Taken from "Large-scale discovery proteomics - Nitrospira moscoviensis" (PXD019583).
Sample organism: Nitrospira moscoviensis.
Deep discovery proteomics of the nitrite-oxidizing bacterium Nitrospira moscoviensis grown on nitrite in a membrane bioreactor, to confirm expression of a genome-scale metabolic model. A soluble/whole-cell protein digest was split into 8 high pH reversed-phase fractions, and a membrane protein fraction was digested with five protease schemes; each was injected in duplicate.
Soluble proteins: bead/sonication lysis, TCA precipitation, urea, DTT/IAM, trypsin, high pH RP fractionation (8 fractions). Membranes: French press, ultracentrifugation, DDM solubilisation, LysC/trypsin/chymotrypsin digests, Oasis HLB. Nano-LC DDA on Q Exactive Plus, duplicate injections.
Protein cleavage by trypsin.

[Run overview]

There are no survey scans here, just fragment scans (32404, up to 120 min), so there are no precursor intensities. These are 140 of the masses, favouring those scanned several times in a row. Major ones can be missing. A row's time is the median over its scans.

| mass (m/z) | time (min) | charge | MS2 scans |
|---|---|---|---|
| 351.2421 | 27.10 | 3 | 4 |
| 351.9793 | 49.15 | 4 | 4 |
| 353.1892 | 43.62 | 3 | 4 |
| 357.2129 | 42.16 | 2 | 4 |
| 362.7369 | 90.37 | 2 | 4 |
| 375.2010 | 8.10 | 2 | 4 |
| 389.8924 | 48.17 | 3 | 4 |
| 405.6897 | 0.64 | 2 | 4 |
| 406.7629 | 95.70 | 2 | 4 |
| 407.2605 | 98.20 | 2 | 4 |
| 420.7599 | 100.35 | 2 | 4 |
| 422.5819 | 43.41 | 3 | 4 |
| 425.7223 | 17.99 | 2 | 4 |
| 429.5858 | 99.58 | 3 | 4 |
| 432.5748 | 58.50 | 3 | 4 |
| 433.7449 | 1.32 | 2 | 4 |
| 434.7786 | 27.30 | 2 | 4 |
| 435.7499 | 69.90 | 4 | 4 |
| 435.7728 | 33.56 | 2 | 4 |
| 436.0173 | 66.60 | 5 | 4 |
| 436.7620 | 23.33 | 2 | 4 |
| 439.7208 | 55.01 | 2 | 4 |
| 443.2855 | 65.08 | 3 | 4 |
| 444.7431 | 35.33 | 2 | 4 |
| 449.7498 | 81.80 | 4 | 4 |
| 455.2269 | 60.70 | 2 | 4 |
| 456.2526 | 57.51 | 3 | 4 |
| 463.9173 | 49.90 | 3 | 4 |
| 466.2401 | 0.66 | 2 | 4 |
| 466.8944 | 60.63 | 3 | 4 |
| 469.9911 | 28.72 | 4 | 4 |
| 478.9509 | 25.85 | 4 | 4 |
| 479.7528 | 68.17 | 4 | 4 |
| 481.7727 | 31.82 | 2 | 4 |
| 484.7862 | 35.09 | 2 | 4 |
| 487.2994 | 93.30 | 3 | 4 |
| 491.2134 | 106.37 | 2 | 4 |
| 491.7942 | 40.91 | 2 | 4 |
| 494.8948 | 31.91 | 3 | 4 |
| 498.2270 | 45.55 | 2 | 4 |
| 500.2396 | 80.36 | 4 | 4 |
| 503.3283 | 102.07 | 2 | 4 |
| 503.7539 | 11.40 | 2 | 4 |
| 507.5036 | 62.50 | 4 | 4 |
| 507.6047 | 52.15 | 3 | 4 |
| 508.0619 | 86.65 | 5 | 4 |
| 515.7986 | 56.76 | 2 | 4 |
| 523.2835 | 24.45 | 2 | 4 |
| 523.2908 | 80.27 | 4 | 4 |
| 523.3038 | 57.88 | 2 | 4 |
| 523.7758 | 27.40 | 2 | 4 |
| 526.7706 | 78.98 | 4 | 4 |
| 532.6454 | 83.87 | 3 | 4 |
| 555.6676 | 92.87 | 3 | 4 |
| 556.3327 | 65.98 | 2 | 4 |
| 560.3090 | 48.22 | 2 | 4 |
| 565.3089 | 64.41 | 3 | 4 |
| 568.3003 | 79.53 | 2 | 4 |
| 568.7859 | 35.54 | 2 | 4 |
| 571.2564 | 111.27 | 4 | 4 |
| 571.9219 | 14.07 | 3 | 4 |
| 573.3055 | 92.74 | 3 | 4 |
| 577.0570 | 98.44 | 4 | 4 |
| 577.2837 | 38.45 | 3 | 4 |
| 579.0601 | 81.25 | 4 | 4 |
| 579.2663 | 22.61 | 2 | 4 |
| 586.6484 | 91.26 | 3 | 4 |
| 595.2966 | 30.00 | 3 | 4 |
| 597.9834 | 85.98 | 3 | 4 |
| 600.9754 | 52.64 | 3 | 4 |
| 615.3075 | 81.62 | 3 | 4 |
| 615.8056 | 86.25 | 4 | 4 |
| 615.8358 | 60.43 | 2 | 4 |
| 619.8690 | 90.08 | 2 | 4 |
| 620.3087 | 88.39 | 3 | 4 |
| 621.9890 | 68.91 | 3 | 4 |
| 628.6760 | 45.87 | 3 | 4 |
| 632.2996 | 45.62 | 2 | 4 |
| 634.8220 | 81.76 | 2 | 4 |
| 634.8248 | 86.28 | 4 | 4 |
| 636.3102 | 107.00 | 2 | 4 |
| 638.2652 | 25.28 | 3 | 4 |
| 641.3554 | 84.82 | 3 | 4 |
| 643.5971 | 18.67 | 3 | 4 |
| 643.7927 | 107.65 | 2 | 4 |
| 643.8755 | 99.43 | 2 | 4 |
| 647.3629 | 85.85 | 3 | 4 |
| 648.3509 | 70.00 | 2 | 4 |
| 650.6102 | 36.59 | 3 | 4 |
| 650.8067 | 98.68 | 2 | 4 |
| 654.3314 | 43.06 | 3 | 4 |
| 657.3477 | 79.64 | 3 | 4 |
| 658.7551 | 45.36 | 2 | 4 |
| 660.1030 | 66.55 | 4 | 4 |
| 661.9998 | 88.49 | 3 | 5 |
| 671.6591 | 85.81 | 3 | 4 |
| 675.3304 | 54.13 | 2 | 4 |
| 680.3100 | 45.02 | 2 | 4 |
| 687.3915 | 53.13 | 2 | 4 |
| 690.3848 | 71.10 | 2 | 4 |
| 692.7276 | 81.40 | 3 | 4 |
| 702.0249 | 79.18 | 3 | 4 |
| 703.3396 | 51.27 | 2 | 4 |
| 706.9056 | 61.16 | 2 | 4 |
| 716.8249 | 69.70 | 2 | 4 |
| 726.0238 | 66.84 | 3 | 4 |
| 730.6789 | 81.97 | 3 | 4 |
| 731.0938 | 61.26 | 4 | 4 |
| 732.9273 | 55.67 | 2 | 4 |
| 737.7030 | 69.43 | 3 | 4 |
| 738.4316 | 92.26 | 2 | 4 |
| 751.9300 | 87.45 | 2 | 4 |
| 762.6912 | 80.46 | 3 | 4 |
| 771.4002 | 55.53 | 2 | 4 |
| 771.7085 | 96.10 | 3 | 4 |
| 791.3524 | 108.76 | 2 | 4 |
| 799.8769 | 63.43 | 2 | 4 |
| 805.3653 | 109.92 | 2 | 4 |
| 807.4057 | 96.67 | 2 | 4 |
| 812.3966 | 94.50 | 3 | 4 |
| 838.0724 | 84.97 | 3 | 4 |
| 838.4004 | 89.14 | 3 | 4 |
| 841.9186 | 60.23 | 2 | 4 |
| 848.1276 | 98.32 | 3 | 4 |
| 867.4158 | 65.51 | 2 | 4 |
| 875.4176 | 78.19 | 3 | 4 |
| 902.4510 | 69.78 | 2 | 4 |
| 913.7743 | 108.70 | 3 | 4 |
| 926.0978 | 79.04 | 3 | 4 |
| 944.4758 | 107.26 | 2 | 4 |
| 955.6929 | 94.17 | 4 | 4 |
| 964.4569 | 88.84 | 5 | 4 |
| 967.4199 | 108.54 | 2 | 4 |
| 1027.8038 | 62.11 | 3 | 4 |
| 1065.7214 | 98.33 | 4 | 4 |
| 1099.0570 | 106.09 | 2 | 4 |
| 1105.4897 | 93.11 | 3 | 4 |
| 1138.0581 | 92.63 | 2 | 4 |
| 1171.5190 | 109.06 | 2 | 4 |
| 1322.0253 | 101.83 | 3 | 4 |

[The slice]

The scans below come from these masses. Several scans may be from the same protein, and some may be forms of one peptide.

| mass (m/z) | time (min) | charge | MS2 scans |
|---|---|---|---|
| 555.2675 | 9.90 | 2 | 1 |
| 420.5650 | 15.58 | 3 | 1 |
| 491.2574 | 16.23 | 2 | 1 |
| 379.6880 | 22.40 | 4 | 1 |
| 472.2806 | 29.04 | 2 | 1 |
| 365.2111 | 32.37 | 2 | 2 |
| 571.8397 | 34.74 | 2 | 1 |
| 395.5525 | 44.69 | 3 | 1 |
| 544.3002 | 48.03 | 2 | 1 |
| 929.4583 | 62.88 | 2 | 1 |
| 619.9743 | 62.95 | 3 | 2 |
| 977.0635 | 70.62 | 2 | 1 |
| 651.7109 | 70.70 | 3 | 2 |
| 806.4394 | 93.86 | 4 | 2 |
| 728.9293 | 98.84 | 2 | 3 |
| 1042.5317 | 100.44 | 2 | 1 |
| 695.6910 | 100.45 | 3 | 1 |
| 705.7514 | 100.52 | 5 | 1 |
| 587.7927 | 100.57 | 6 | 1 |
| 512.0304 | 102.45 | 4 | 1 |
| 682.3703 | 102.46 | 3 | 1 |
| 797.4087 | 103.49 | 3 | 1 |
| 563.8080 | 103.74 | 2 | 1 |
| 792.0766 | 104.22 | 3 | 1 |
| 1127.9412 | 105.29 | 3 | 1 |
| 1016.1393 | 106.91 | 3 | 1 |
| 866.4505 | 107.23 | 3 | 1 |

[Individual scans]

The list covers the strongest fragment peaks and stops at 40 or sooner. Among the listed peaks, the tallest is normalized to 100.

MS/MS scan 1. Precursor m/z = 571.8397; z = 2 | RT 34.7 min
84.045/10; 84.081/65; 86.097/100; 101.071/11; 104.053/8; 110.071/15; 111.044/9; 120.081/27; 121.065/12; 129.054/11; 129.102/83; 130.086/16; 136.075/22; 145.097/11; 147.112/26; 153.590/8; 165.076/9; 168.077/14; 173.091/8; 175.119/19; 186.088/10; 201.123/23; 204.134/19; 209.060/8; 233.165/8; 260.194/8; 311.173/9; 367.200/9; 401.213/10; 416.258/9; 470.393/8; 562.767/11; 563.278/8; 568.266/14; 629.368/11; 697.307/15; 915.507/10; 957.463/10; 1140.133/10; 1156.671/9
Candidates:
  KVEEAVGGLLK [90%]
From: AsmA domain-containing protein (NITMOv2_0201, A0A0K2G6P0)
Assignments:
84.05: E-H2O immonium
84.08: K-NH3 immonium
86.10: L/I immonium
129.10: y1-H2O
130.09: y1-NH3
147.11: y1
260.19: y2
915.51: y9

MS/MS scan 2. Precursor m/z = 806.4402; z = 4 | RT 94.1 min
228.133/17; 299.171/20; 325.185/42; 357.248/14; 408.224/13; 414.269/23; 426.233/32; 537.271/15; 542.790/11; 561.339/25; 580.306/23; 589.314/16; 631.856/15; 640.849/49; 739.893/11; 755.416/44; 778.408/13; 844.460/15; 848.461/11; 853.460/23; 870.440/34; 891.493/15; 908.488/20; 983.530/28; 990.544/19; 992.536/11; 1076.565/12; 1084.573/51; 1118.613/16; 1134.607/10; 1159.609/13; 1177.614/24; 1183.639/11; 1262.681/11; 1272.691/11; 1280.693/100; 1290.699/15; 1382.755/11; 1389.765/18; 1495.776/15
Candidates:
  LGQTPTLHLDTLVQPLNTPVTLDGHFGPLK [99%]
From: AsmA domain-containing protein (NITMOv2_0201, A0A0K2G6P0)
Assignments:
228.13: internal-VQ
299.17: b3
325.19: internal-VQP
357.25: y3
414.27: y4
426.23: internal-PLNT
542.79: y10++
561.34: y5
580.31: b6-H2O
589.31: b11++
640.85: y12++
755.42: y7
844.46: y16-H2O++
848.46: b8
853.46: y16++
870.44: y8
908.49: y17-H2O++
983.53: y9
1076.57: b10
1084.57: y10
1159.61: b11-H2O
1177.61: b11
1183.64: y11
1262.68: y12-H2O
1272.69: b12-H2O
1280.69: y12
1290.70: b12
1389.77: b13
1495.78: y14

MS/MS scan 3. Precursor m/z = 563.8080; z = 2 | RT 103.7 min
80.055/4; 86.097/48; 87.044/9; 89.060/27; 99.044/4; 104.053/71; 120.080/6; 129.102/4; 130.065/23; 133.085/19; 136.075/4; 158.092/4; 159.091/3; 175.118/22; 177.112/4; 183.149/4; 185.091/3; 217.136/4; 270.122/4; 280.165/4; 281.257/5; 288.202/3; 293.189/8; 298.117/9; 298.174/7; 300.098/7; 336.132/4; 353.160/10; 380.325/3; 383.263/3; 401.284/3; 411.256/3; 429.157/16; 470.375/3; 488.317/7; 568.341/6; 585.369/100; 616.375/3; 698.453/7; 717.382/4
Candidates:
  [Gln->pyro-Glu]-QWMLPSLLR [99%]
From: phenylalanine--tRNA ligase (pheT, A0A0K2G731)
Assignments:
86.10: L/I immonium
104.05: M immonium
158.09: y1-NH3
159.09: W immonium
175.12: y1
185.09: internal-PS
270.12: a2
280.17: internal-LPS-H2O
288.20: y2
293.19: y5++
298.12: b2
298.17: internal-LPS
401.28: y3
411.26: internal-LPSL
429.16: b3
488.32: y4
568.34: y5-NH3
585.37: y5
698.45: y6

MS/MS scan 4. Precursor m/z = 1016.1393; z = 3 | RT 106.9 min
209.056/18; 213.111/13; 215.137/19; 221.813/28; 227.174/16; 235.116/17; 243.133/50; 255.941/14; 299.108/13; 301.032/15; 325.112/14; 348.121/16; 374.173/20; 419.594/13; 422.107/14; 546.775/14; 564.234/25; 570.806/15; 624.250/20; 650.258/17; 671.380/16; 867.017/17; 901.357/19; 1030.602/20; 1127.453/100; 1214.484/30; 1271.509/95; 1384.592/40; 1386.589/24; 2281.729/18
Candidates:
  ELMVGMGFQEIISNILGSPENYC[Carbamidomethyl]SAMR [90%]
From: phenylalanine--tRNA ligase (pheT, A0A0K2G731)
Assignments:
215.14: a2
227.17: internal-II
243.13: b2
374.17: b3
564.23: y9++
624.25: y5
901.36: y7
1127.45: y9
1214.48: y10
1271.51: y11
1384.59: y12

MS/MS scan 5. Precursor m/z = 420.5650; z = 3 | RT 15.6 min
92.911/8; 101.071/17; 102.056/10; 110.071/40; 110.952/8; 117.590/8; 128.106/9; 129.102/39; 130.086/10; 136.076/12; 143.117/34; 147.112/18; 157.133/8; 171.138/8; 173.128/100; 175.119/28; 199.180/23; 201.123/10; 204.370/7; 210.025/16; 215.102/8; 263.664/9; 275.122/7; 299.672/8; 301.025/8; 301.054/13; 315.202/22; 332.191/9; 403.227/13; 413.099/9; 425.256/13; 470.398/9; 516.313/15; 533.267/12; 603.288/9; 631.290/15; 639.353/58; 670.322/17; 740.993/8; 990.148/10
Candidates:
  GLEHGHILAGQK [90%]
From: phenylalanine--tRNA ligase (pheT, A0A0K2G731)
Assignments:
101.07: Q immonium
102.06: E immonium
110.07: H immonium
129.10: y1-H2O
130.09: y1-NH3
143.12: a2
147.11: y1
315.20: y6++
332.19: y3
403.23: y4
516.31: y5
631.29: b6

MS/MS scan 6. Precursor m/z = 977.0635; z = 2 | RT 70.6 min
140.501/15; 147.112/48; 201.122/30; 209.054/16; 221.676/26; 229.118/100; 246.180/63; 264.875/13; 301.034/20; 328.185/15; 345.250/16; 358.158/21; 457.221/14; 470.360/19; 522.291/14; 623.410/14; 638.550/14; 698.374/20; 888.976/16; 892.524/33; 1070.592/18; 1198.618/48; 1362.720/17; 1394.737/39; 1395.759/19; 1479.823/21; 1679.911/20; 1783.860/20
Candidates:
  VEVEEITLREPVITVVK [99%]
From: AsmA domain-containing protein (NITMOv2_0201, A0A0K2G6P0)
Assignments:
147.11: y1
201.12: a2
229.12: b2
246.18: y2
328.19: b3
345.25: y3
358.16: internal-EVE
457.22: b4
1198.62: b10
1394.74: b12

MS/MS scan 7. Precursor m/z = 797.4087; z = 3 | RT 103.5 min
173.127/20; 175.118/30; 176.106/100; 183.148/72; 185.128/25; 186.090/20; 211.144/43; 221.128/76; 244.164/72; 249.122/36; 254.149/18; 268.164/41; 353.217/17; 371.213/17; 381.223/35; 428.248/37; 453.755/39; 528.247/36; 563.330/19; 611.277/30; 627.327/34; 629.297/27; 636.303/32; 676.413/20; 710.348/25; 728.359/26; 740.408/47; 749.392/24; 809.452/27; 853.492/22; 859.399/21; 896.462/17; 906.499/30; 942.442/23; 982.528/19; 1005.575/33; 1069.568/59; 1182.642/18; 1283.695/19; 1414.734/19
Candidates:
  FTPLGMETVMTLSEILM[Oxidation]VHPK [99%]
From: phenylalanine--tRNA ligase (pheT, A0A0K2G731)
Assignments:
221.13: a2
244.16: y2
249.12: b2
268.16: internal-PLG
381.22: y3
528.25: internal-PLGME
563.33: y5-CH4SO
627.33: y5
676.41: y6-CH4SO
740.41: y6
853.49: y7
859.40: b8-H2O
982.53: y8
1069.57: y9
1182.64: y10
1283.70: y11
1414.73: y12

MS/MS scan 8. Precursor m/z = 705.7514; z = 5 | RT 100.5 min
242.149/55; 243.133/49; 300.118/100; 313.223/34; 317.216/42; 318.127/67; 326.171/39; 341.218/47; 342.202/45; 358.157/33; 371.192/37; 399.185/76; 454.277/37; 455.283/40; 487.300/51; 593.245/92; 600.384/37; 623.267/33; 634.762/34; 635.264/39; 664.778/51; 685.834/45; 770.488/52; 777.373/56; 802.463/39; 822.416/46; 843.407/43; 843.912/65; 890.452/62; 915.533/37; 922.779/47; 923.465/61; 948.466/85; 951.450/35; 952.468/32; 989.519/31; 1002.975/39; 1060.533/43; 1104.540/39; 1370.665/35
Candidates:
  SETVLGAVIAHASAHFSEIHSC[Carbamidomethyl]LDVLC[Carbamidomethyl]YHLGK with an M+3 precursor [60%]
  anything else [40%]
From: phenylalanine--tRNA ligase (pheT, A0A0K2G731), if the peptide is right
Assignments:
242.15: internal-LGA
300.12: b3-H2O
317.22: y3
318.13: b3
341.22: internal-VLGA
399.19: b4-H2O
454.28: y4
777.37: y6
890.45: y7
989.52: y8
1104.54: y9

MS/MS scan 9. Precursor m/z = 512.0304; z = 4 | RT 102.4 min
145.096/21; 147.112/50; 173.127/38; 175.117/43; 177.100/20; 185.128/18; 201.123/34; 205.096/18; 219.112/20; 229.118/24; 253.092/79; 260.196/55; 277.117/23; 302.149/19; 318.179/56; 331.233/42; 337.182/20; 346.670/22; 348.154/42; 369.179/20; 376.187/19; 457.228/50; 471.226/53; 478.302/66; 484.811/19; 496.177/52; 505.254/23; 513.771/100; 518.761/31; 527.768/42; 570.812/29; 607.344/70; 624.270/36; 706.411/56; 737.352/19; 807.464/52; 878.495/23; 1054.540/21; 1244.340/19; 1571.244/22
Candidates:
  HDAGDKLGFLIATVEFALK [99%]
From: UTP--glucose-1-phosphate uridylyltransferase (galU, A0A0K2GG59)
Assignments:
147.11: y1
173.13: internal-TV-CO
177.10: internal-GF-CO
185.13: internal-IA
201.12: internal-TV
205.10: internal-GF
219.11: internal-FA
229.12: internal-VE
253.09: b2
260.20: y2
277.12: internal-EF
318.18: internal-LGF
331.23: y3
348.15: internal-EFA
369.18: b7++
376.19: internal-VEF
471.23: b9++
478.30: y4
496.18: b5
518.76: b10-H2O++
527.77: b10++
607.34: y5
624.27: b6
706.41: y6
737.35: b7
807.46: y7
878.50: y8

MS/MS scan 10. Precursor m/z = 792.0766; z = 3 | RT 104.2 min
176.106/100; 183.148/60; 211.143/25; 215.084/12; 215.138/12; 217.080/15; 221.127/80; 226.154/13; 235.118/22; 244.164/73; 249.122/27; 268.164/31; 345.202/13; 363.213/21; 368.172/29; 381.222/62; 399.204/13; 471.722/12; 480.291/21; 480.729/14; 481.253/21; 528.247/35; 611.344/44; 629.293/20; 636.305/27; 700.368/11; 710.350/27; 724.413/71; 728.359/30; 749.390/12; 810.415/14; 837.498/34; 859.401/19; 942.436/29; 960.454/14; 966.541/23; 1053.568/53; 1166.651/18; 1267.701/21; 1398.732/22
Compared with scan 7, this peptide measures about 16.00 Da lighter. The peaks in common include scan 7's b2, y2 and y3. Moved by the same mass: scan 7's y6 to 724.41, y7 to 837.50, y8 to 966.54, y9 to 1053.57, y10 to 1166.65.
Candidates:
  FTPLGMETVMTLSEILMVHPK [99%]
From: phenylalanine--tRNA ligase (pheT, A0A0K2G731)
Assignments:
183.15: internal-PL-CO
211.14: internal-PL
215.14: internal-TL
217.08: internal-SE
221.13: a2
226.15: y2-H2O
235.12: internal-HP
244.16: y2
249.12: b2
268.16: internal-PLG
363.21: y3-H2O
368.17: internal-MVH
381.22: y3
399.20: internal-PLGM
480.29: y4
481.25: internal-LMVH
528.25: internal-PLGME
629.29: internal-PLGMET
724.41: y6
837.50: y7
859.40: b8-H2O
966.54: y8
1053.57: y9
1166.65: y10
1267.70: y11
1398.73: y12

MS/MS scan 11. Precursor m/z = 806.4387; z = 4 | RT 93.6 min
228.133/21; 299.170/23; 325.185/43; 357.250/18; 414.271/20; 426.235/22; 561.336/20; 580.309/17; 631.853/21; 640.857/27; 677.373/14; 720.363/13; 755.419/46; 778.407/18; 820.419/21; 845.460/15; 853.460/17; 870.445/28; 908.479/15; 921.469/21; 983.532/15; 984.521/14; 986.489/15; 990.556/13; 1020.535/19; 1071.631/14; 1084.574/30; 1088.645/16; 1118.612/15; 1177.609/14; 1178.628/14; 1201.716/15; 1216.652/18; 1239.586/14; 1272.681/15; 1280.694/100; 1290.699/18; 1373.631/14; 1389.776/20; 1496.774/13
Same precursor as scan 2 and at about the same time. Recurring here: that scan's y5, y7, y8, y9, y10, y12, y12++ and y16++.
Candidates:
  LGQTPTLHLDTLVQPLNTPVTLDGHFGPLK [90%]
From: AsmA domain-containing protein (NITMOv2_0201, A0A0K2G6P0)
Assignments:
228.13: internal-VQ
299.17: b3
325.19: internal-VQP
357.25: y3
414.27: y4
426.24: internal-PLNT
561.34: y5
580.31: b6-H2O
631.85: y12-H2O++
640.86: y12++
755.42: y7
853.46: y16++
870.45: y8
908.48: y17-H2O++
983.53: y9
1084.57: y10
1177.61: b11
1272.68: b12-H2O
1280.69: y12
1290.70: b12
1389.78: b13
Probable second peptide in the scan: QAVLLLHALELPVVTGPEVYQK [z=3] - y7 820.42, y8 921.47, y9 1020.54, b10 1088.65, y11 1216.65

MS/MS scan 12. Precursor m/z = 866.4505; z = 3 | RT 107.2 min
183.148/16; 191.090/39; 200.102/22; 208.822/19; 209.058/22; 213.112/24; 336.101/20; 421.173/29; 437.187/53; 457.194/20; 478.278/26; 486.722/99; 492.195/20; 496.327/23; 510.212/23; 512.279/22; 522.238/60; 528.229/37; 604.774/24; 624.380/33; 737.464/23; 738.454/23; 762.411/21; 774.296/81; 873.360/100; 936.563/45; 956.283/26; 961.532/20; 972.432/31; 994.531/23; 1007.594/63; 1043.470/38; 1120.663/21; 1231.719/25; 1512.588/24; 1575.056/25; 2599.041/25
Candidates:
  LIVGQGLEEVRPYVAAC[Carbamidomethyl]M[Oxidation]AKGYR with an M+1 precursor [50%]
  anything else [50%]
From: phenylalanine--tRNA ligase (pheT, A0A0K2G731), if the peptide is right
Assignments:
486.72: y8++
522.24: y9++
972.43: y8
1043.47: y9

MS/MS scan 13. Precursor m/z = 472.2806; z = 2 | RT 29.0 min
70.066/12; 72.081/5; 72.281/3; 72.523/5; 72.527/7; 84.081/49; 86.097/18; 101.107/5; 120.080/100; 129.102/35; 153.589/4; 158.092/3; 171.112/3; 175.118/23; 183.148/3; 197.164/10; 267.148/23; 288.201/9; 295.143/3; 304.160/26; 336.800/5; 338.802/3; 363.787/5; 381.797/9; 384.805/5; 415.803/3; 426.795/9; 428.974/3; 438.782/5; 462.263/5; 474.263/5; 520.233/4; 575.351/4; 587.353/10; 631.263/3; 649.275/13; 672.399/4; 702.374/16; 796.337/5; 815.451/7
Candidates:
  KIDIGEIR [99%]
From: AsmA domain-containing protein (NITMOv2_0201, A0A0K2G6P0)
Assignments:
84.08: K-NH3 immonium
86.10: L/I immonium
101.11: a1
158.09: y1-NH3
175.12: y1
288.20: y2
474.26: y4
587.35: y5
702.37: y6
815.45: y7

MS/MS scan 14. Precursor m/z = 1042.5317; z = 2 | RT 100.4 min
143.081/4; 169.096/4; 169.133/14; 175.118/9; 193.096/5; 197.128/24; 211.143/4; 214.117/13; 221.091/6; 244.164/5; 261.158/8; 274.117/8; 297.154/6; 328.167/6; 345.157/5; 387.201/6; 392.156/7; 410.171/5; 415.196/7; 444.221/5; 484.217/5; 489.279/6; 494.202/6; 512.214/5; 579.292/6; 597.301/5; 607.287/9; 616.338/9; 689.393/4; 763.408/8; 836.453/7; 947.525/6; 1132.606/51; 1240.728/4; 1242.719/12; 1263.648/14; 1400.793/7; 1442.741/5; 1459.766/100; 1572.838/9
Candidates:
  GYGSFLPVMPAQFTVGGLSR [90%]
From: phenylalanine--tRNA ligase (pheT, A0A0K2G731)
Assignments:
169.10: internal-PA
169.13: internal-PV-CO
175.12: y1
193.10: a2
197.13: internal-PV
211.14: internal-LP
214.12: internal-VGG
221.09: b2
261.16: internal-FL
297.15: internal-PAQ
328.17: internal-PVM
444.22: internal-PAQF
484.22: a5
489.28: y5
494.20: b5-H2O
512.21: b5
607.29: b6-H2O
689.39: y7
836.45: y8
1132.61: y11
1263.65: y12
1442.74: y14-NH3
1459.77: y14
1572.84: y15

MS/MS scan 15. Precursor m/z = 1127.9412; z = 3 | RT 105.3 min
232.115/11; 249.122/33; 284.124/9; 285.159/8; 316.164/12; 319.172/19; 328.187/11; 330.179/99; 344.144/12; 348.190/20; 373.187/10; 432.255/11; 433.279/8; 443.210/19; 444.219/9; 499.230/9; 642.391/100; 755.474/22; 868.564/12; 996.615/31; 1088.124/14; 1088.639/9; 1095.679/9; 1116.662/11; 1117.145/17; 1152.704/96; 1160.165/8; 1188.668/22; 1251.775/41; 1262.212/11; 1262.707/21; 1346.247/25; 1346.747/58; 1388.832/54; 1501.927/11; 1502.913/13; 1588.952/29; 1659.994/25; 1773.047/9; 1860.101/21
Candidates:
  FTVLDDPAFGSGPFASLASLHVGVQLLPLLSGR [99%]
From: AsmA domain-containing protein (NITMOv2_0201, A0A0K2G6P0)
Assignments:
249.12: b2
284.12: internal-DPA
316.16: internal-PAF
319.17: y3
328.19: internal-VLD
330.18: b3-H2O
344.14: internal-LDD
348.19: b3
373.19: internal-PAFG
432.26: y4
443.21: internal-VLDD
642.39: y6
755.47: y7
868.56: y8
996.62: y9
1088.12: y21++
1095.68: y10
1152.70: y11
1160.17: y23++
1188.67: y24++
1251.78: y12
1262.21: y25++
1262.71: y25++ M+1
1346.25: y27++
1346.75: y27++ M+1
1388.83: y13
1501.93: y14
1588.95: y15
1659.99: y16
1860.10: y18

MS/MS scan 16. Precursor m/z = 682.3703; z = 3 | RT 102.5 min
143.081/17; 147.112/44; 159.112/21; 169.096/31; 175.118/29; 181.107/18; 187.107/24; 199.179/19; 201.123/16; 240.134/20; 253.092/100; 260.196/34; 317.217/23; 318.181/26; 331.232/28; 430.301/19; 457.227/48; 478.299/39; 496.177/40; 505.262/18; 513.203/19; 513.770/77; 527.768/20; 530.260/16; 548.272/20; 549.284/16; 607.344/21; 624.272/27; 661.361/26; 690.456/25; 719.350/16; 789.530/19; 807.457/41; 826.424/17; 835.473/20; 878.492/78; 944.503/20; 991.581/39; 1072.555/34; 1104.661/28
The same neutral mass as scan 9, at another charge and at about the same time. The peaks in common include scan 9's b10++, y1, y2, y3, y4, y5, y7 and y8.
Candidates:
  HDAGDKLGFLIATVEFALK [99%]
From: UTP--glucose-1-phosphate uridylyltransferase (galU, A0A0K2GG59)
Assignments:
147.11: y1
201.12: internal-TV
253.09: b2
260.20: y2
318.18: internal-LGF
331.23: y3
478.30: y4
496.18: b5
527.77: b10++
607.34: y5
624.27: b6
719.35: b7-H2O
807.46: y7
878.49: y8
991.58: y9
1104.66: y10

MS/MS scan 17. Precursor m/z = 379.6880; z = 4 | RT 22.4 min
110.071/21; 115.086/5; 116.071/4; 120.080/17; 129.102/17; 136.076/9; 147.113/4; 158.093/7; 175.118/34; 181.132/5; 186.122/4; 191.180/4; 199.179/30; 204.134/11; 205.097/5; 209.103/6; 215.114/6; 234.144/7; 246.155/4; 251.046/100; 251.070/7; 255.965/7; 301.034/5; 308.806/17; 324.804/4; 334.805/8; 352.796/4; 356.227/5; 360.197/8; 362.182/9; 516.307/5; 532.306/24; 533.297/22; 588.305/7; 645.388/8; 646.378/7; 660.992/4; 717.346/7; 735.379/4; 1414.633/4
Candidates:
  KSPMFAHEVEGQR [90%]
From: UTP--glucose-1-phosphate uridylyltransferase (galU, A0A0K2GG59)
Assignments:
110.07: H immonium
120.08: F immonium
158.09: y1-NH3
175.12: y1
360.20: y3
588.31: y5
717.35: y6

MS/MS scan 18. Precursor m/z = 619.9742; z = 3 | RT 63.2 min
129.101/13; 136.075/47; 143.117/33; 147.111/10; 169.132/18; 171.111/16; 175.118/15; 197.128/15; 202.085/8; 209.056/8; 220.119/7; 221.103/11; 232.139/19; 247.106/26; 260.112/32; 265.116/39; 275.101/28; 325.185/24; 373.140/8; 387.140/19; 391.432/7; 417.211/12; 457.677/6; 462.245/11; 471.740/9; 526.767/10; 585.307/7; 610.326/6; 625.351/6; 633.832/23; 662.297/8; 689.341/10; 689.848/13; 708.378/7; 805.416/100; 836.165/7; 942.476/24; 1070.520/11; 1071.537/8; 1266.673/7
Candidates:
  EYGLEPVQHPSFLEGR [99%]
From: phenylalanine--tRNA ligase (pheT, A0A0K2G731)
Assignments:
136.08: Y immonium
143.12: internal-GL-CO
169.13: internal-PV-CO
171.11: internal-GL
175.12: y1
197.13: internal-PV
232.14: y2
265.12: a2
275.10: b2-H2O
325.19: internal-PVQ
462.25: internal-PVQH
471.74: y8++
526.77: y9-H2O++
585.31: y10++
633.83: y11++
689.34: y12-H2O++
689.85: y12-NH3++
708.38: y6
805.42: y7
942.48: y8
1070.52: y9
1266.67: y11

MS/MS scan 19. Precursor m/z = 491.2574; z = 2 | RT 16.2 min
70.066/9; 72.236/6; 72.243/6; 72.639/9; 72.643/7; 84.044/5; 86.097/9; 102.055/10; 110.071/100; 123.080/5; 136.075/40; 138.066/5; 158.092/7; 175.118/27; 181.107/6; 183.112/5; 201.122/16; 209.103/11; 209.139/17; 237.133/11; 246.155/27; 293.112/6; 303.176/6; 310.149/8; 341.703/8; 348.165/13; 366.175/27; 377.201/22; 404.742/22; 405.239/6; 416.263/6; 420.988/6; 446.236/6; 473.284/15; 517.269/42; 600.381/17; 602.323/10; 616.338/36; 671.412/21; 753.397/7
Candidates:
  DLHVAAEAR [99%]
From: AsmA domain-containing protein (NITMOv2_0201, A0A0K2G6P0)
Assignments:
84.04: E-H2O immonium
86.10: L/I immonium
102.06: E immonium
110.07: H immonium
158.09: y1-NH3
175.12: y1
201.12: a2
209.14: internal-HV-CO
237.13: internal-HV
246.16: y2
348.17: b3-H2O
366.18: b3
377.20: y7++
446.24: y4
517.27: y5
616.34: y6
753.40: y7

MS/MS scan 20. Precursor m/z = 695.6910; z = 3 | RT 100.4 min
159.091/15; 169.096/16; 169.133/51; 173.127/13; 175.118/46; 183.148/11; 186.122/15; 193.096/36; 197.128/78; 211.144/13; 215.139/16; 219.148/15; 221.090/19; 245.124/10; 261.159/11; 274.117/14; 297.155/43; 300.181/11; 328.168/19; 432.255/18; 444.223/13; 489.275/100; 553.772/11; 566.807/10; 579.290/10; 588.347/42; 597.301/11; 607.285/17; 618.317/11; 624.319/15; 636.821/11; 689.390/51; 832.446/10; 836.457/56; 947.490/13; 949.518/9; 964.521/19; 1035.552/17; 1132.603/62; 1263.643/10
Candidates:
  GYGSFLPVMPAQFTVGGLSR with an M+1 precursor [99%]
From: phenylalanine--tRNA ligase (pheT, A0A0K2G731)
Assignments:
169.10: internal-PA
169.13: internal-PV-CO
175.12: y1
183.15: internal-LP-CO
193.10: a2
197.13: internal-PV
211.14: internal-LP
221.09: b2
245.12: y2-NH3
261.16: internal-FL
297.16: internal-PAQ
328.17: internal-PVM
432.26: y4
444.22: internal-PAQF
489.28: y5
566.81: y11++
588.35: y6
607.29: b6-H2O
689.39: y7
836.46: y8
947.49: y9-NH3
964.52: y9
1035.55: y10
1132.60: y11
1263.64: y12

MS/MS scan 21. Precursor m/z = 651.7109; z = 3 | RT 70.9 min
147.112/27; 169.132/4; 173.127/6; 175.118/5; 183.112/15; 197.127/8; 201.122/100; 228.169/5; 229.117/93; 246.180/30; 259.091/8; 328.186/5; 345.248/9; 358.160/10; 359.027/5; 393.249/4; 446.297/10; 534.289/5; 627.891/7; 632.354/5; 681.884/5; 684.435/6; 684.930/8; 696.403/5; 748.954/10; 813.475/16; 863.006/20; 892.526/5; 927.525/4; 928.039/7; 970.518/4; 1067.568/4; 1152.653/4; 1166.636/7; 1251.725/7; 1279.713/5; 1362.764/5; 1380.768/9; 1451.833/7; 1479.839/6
Same neutral mass as scan 6, at another charge and at about the same time. Recurring here: that scan's b2, b3, y1, y2 and y3.
Candidates:
  VEVEEITLREPVITVVK [99%]
From: AsmA domain-containing protein (NITMOv2_0201, A0A0K2G6P0)
Assignments:
147.11: y1
169.13: internal-PV-CO
173.13: y3++
197.13: internal-PV
201.12: a2
228.17: y2-H2O
229.12: b2
246.18: y2
259.09: internal-EE
328.19: b3
345.25: y3
358.16: internal-EVE
446.30: y4
627.89: y11++
684.44: y12++
748.95: y13++
813.48: y14++
863.01: y15++
927.53: y16++

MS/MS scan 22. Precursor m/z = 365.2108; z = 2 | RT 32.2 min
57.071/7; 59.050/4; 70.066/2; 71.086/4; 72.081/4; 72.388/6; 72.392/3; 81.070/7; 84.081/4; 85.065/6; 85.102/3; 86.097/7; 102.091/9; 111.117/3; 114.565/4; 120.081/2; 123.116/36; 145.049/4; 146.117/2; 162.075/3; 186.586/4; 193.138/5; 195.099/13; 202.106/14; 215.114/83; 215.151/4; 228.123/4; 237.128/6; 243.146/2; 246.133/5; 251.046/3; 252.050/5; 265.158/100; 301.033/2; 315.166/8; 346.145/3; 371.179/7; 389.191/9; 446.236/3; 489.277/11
Candidates: no peptide assigned

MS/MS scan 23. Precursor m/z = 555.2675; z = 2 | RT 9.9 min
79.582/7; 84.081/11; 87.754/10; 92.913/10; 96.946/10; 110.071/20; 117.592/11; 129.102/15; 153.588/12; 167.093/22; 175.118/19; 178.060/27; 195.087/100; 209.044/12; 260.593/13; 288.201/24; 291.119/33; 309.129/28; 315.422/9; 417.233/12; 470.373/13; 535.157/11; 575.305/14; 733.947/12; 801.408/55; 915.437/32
Candidates:
  GHNPETGELR [99%]
From: phenylalanine--tRNA ligase (pheT, A0A0K2G731)
Assignments:
110.07: H immonium
167.09: a2
175.12: y1
195.09: b2
288.20: y2
291.12: b3-H2O
309.13: b3
575.31: y5
801.41: y7
915.44: y8

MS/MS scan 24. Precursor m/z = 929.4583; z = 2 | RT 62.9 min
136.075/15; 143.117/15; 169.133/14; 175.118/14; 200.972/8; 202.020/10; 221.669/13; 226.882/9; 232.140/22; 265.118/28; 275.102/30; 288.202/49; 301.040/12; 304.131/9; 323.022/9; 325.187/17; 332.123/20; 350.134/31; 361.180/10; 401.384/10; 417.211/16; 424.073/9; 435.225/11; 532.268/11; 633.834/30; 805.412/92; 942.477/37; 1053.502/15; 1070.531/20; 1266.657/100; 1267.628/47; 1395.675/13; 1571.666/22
Same neutral mass as scan 18, in a different charge state and at about the same time. Recurring here: scan 18's y1, y2, y7, y8, y9, y11 and y11++.
Candidates:
  EYGLEPVQHPSFLEGR [99%]
From: phenylalanine--tRNA ligase (pheT, A0A0K2G731)
Assignments:
136.08: Y immonium
175.12: y1
232.14: y2
265.12: a2
275.10: b2-H2O
325.19: internal-PVQ
332.12: b3-H2O
350.13: b3
361.18: y3
633.83: y11++
805.41: y7
942.48: y8
1053.50: b9
1070.53: y9
1266.66: y11
1395.68: y12

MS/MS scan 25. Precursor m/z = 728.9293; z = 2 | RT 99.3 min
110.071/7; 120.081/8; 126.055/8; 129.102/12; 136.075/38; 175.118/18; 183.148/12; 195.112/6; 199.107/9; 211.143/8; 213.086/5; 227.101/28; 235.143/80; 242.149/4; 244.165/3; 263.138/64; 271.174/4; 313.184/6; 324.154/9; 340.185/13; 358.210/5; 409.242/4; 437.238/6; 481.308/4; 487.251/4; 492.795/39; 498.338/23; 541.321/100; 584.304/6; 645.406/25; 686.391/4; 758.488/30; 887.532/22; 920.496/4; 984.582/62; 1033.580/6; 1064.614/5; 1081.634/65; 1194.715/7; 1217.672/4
Candidates:
  YVLPPEIFPILR [99%]
From: UTP--glucose-1-phosphate uridylyltransferase (galU, A0A0K2GG59)
Assignments:
120.08: F immonium
136.08: Y immonium
175.12: y1
183.15: internal-LP-CO
195.11: internal-PP
199.11: internal-PE-CO
211.14: internal-LP
227.10: internal-PE
235.14: a2
263.14: b2
271.17: y2-NH3
324.15: internal-PPE
340.19: internal-PEI
358.21: b3-H2O
437.24: internal-LPPE
481.31: y4-NH3
487.25: internal-PEIF
492.80: y8++
498.34: y4
541.32: y9++
584.30: internal-PPEIF
645.41: y5
758.49: y6
887.53: y7
984.58: y8
1064.61: y9-NH3
1081.63: y9
1194.72: y10

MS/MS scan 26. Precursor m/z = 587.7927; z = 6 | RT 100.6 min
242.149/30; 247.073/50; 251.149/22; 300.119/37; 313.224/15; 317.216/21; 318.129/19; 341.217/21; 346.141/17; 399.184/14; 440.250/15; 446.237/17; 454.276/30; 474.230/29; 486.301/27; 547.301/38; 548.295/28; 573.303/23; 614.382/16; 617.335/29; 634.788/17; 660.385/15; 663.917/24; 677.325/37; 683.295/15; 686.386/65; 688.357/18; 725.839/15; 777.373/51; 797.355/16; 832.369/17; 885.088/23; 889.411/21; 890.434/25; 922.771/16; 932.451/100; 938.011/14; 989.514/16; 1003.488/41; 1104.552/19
Candidates:
  SETVLGAVIAHASAHFSEIHSC[Carbamidomethyl]LDVLC[Carbamidomethyl]YHLGK [60%]
  anything else [40%]
From: phenylalanine--tRNA ligase (pheT, A0A0K2G731), if the peptide is right
Assignments:
242.15: internal-LGA
300.12: b3-H2O
317.22: y3
318.13: b3
341.22: internal-VLGA
399.18: b4-H2O
454.28: y4
617.34: y5
777.37: y6
989.51: y8
1104.55: y9

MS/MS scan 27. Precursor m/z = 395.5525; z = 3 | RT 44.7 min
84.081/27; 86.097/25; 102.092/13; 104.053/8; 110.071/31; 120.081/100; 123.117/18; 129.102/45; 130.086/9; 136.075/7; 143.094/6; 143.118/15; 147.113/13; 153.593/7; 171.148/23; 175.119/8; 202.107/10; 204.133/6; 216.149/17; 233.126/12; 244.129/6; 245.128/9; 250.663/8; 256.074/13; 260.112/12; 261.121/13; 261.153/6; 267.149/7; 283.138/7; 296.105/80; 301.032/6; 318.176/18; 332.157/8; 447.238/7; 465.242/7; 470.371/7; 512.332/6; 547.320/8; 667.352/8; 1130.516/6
Candidates:
  LKPYAFFGNK [90%]
From: phenylalanine--tRNA ligase (pheT, A0A0K2G731)
Assignments:
84.08: K-NH3 immonium
86.10: L/I immonium
120.08: F immonium
129.10: y1-H2O
130.09: y1-NH3
136.08: Y immonium
147.11: y1
233.13: y4++
244.13: y2-NH3
261.15: y2
318.18: y3
332.16: internal-PYA
465.24: y4

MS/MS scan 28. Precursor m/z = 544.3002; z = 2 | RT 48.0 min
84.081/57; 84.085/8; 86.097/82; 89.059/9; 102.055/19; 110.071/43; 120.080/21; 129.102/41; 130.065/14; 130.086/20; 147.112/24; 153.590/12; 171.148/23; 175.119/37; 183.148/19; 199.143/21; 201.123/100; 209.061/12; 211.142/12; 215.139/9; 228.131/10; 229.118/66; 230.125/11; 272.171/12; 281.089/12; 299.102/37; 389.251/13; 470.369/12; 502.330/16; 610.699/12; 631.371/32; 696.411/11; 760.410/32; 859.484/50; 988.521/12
Candidates:
  VEVEEITLR [99%]
From: AsmA domain-containing protein (NITMOv2_0201, A0A0K2G6P0)
Assignments:
86.10: L/I immonium
102.06: E immonium
175.12: y1
201.12: a2
215.14: internal-IT
229.12: b2
389.25: y3
502.33: y4
631.37: y5
760.41: y6
859.48: y7
988.52: y8

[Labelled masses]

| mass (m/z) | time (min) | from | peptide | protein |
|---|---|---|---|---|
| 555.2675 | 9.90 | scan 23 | GHNPETGELR | pheT |
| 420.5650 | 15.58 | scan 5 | GLEHGHILAGQK | pheT |
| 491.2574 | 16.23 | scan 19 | DLHVAAEAR | AsmA domain-containing protein (A0A0K2G6P0) |
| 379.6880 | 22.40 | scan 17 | KSPMFAHEVEGQR | galU |
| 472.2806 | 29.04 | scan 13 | KIDIGEIR | AsmA domain-containing protein (A0A0K2G6P0) |
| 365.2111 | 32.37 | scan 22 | no label | - |
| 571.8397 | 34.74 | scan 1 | KVEEAVGGLLK | AsmA domain-containing protein (A0A0K2G6P0) |
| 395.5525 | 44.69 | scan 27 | LKPYAFFGNK | pheT |
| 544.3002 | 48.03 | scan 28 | VEVEEITLR | AsmA domain-containing protein (A0A0K2G6P0) |
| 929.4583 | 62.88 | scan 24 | EYGLEPVQHPSFLEGR | pheT |
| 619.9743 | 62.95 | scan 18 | EYGLEPVQHPSFLEGR | pheT |
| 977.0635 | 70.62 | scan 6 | VEVEEITLREPVITVVK | AsmA domain-containing protein (A0A0K2G6P0) |
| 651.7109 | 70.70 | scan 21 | VEVEEITLREPVITVVK | AsmA domain-containing protein (A0A0K2G6P0) |
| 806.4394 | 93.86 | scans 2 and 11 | LGQTPTLHLDTLVQPLNTPVTLDGHFGPLK | AsmA domain-containing protein (A0A0K2G6P0) |
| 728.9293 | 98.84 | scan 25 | YVLPPEIFPILR | galU |
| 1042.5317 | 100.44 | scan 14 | GYGSFLPVMPAQFTVGGLSR | pheT |
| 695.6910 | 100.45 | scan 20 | GYGSFLPVMPAQFTVGGLSR with an M+1 precursor | pheT |
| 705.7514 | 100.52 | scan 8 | SETVLGAVIAHASAHFSEIHSC[Carbamidomethyl]LDVLC[Carbamidomethyl]YHLGK with an M+3 precursor (uncertain) | pheT, if the peptide is right |
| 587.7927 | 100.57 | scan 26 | SETVLGAVIAHASAHFSEIHSC[Carbamidomethyl]LDVLC[Carbamidomethyl]YHLGK (uncertain) | pheT, if the peptide is right |
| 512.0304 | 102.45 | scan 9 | HDAGDKLGFLIATVEFALK | galU |
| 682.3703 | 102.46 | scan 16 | HDAGDKLGFLIATVEFALK | galU |
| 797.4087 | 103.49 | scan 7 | FTPLGMETVMTLSEILM[Oxidation]VHPK | pheT |
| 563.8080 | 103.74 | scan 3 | [Gln->pyro-Glu]-QWMLPSLLR | pheT |
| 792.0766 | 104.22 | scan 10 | FTPLGMETVMTLSEILMVHPK | pheT |
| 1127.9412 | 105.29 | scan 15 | FTVLDDPAFGSGPFASLASLHVGVQLLPLLSGR | AsmA domain-containing protein (A0A0K2G6P0) |
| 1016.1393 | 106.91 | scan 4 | ELMVGMGFQEIISNILGSPENYC[Carbamidomethyl]SAMR | pheT |
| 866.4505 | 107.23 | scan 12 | LIVGQGLEEVRPYVAAC[Carbamidomethyl]M[Oxidation]AKGYR with an M+1 precursor (only a guess) | pheT, if the peptide is right |

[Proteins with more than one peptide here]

- Scans 1, 2, 6, 11, 13, 15, 19, 21 and 28: 7 peptides of AsmA domain-containing protein (NITMOv2_0201, A0A0K2G6P0). These scans cover residues 45-52, 66-115, 194-223, 281-289 and 517-527 of its 549 residues.
- Scans 3, 4, 5, 7, 10, 14, 18, 20, 23, 24 and 27: 8 peptides of phenylalanine--tRNA ligase (pheT, A0A0K2G731). These scans cover residues 41-50, 79-88, 170-202, 357-376, 386-412, 437-445 and 510-525 of its 571 residues. Scans 8, 12 and 26 may belong here too.
- Scans 9, 16, 17 and 25: 3 peptides of UTP--glucose-1-phosphate uridylyltransferase (galU, A0A0K2GG59). These scans cover residues 208-219 and 241-272 of its 297 residues.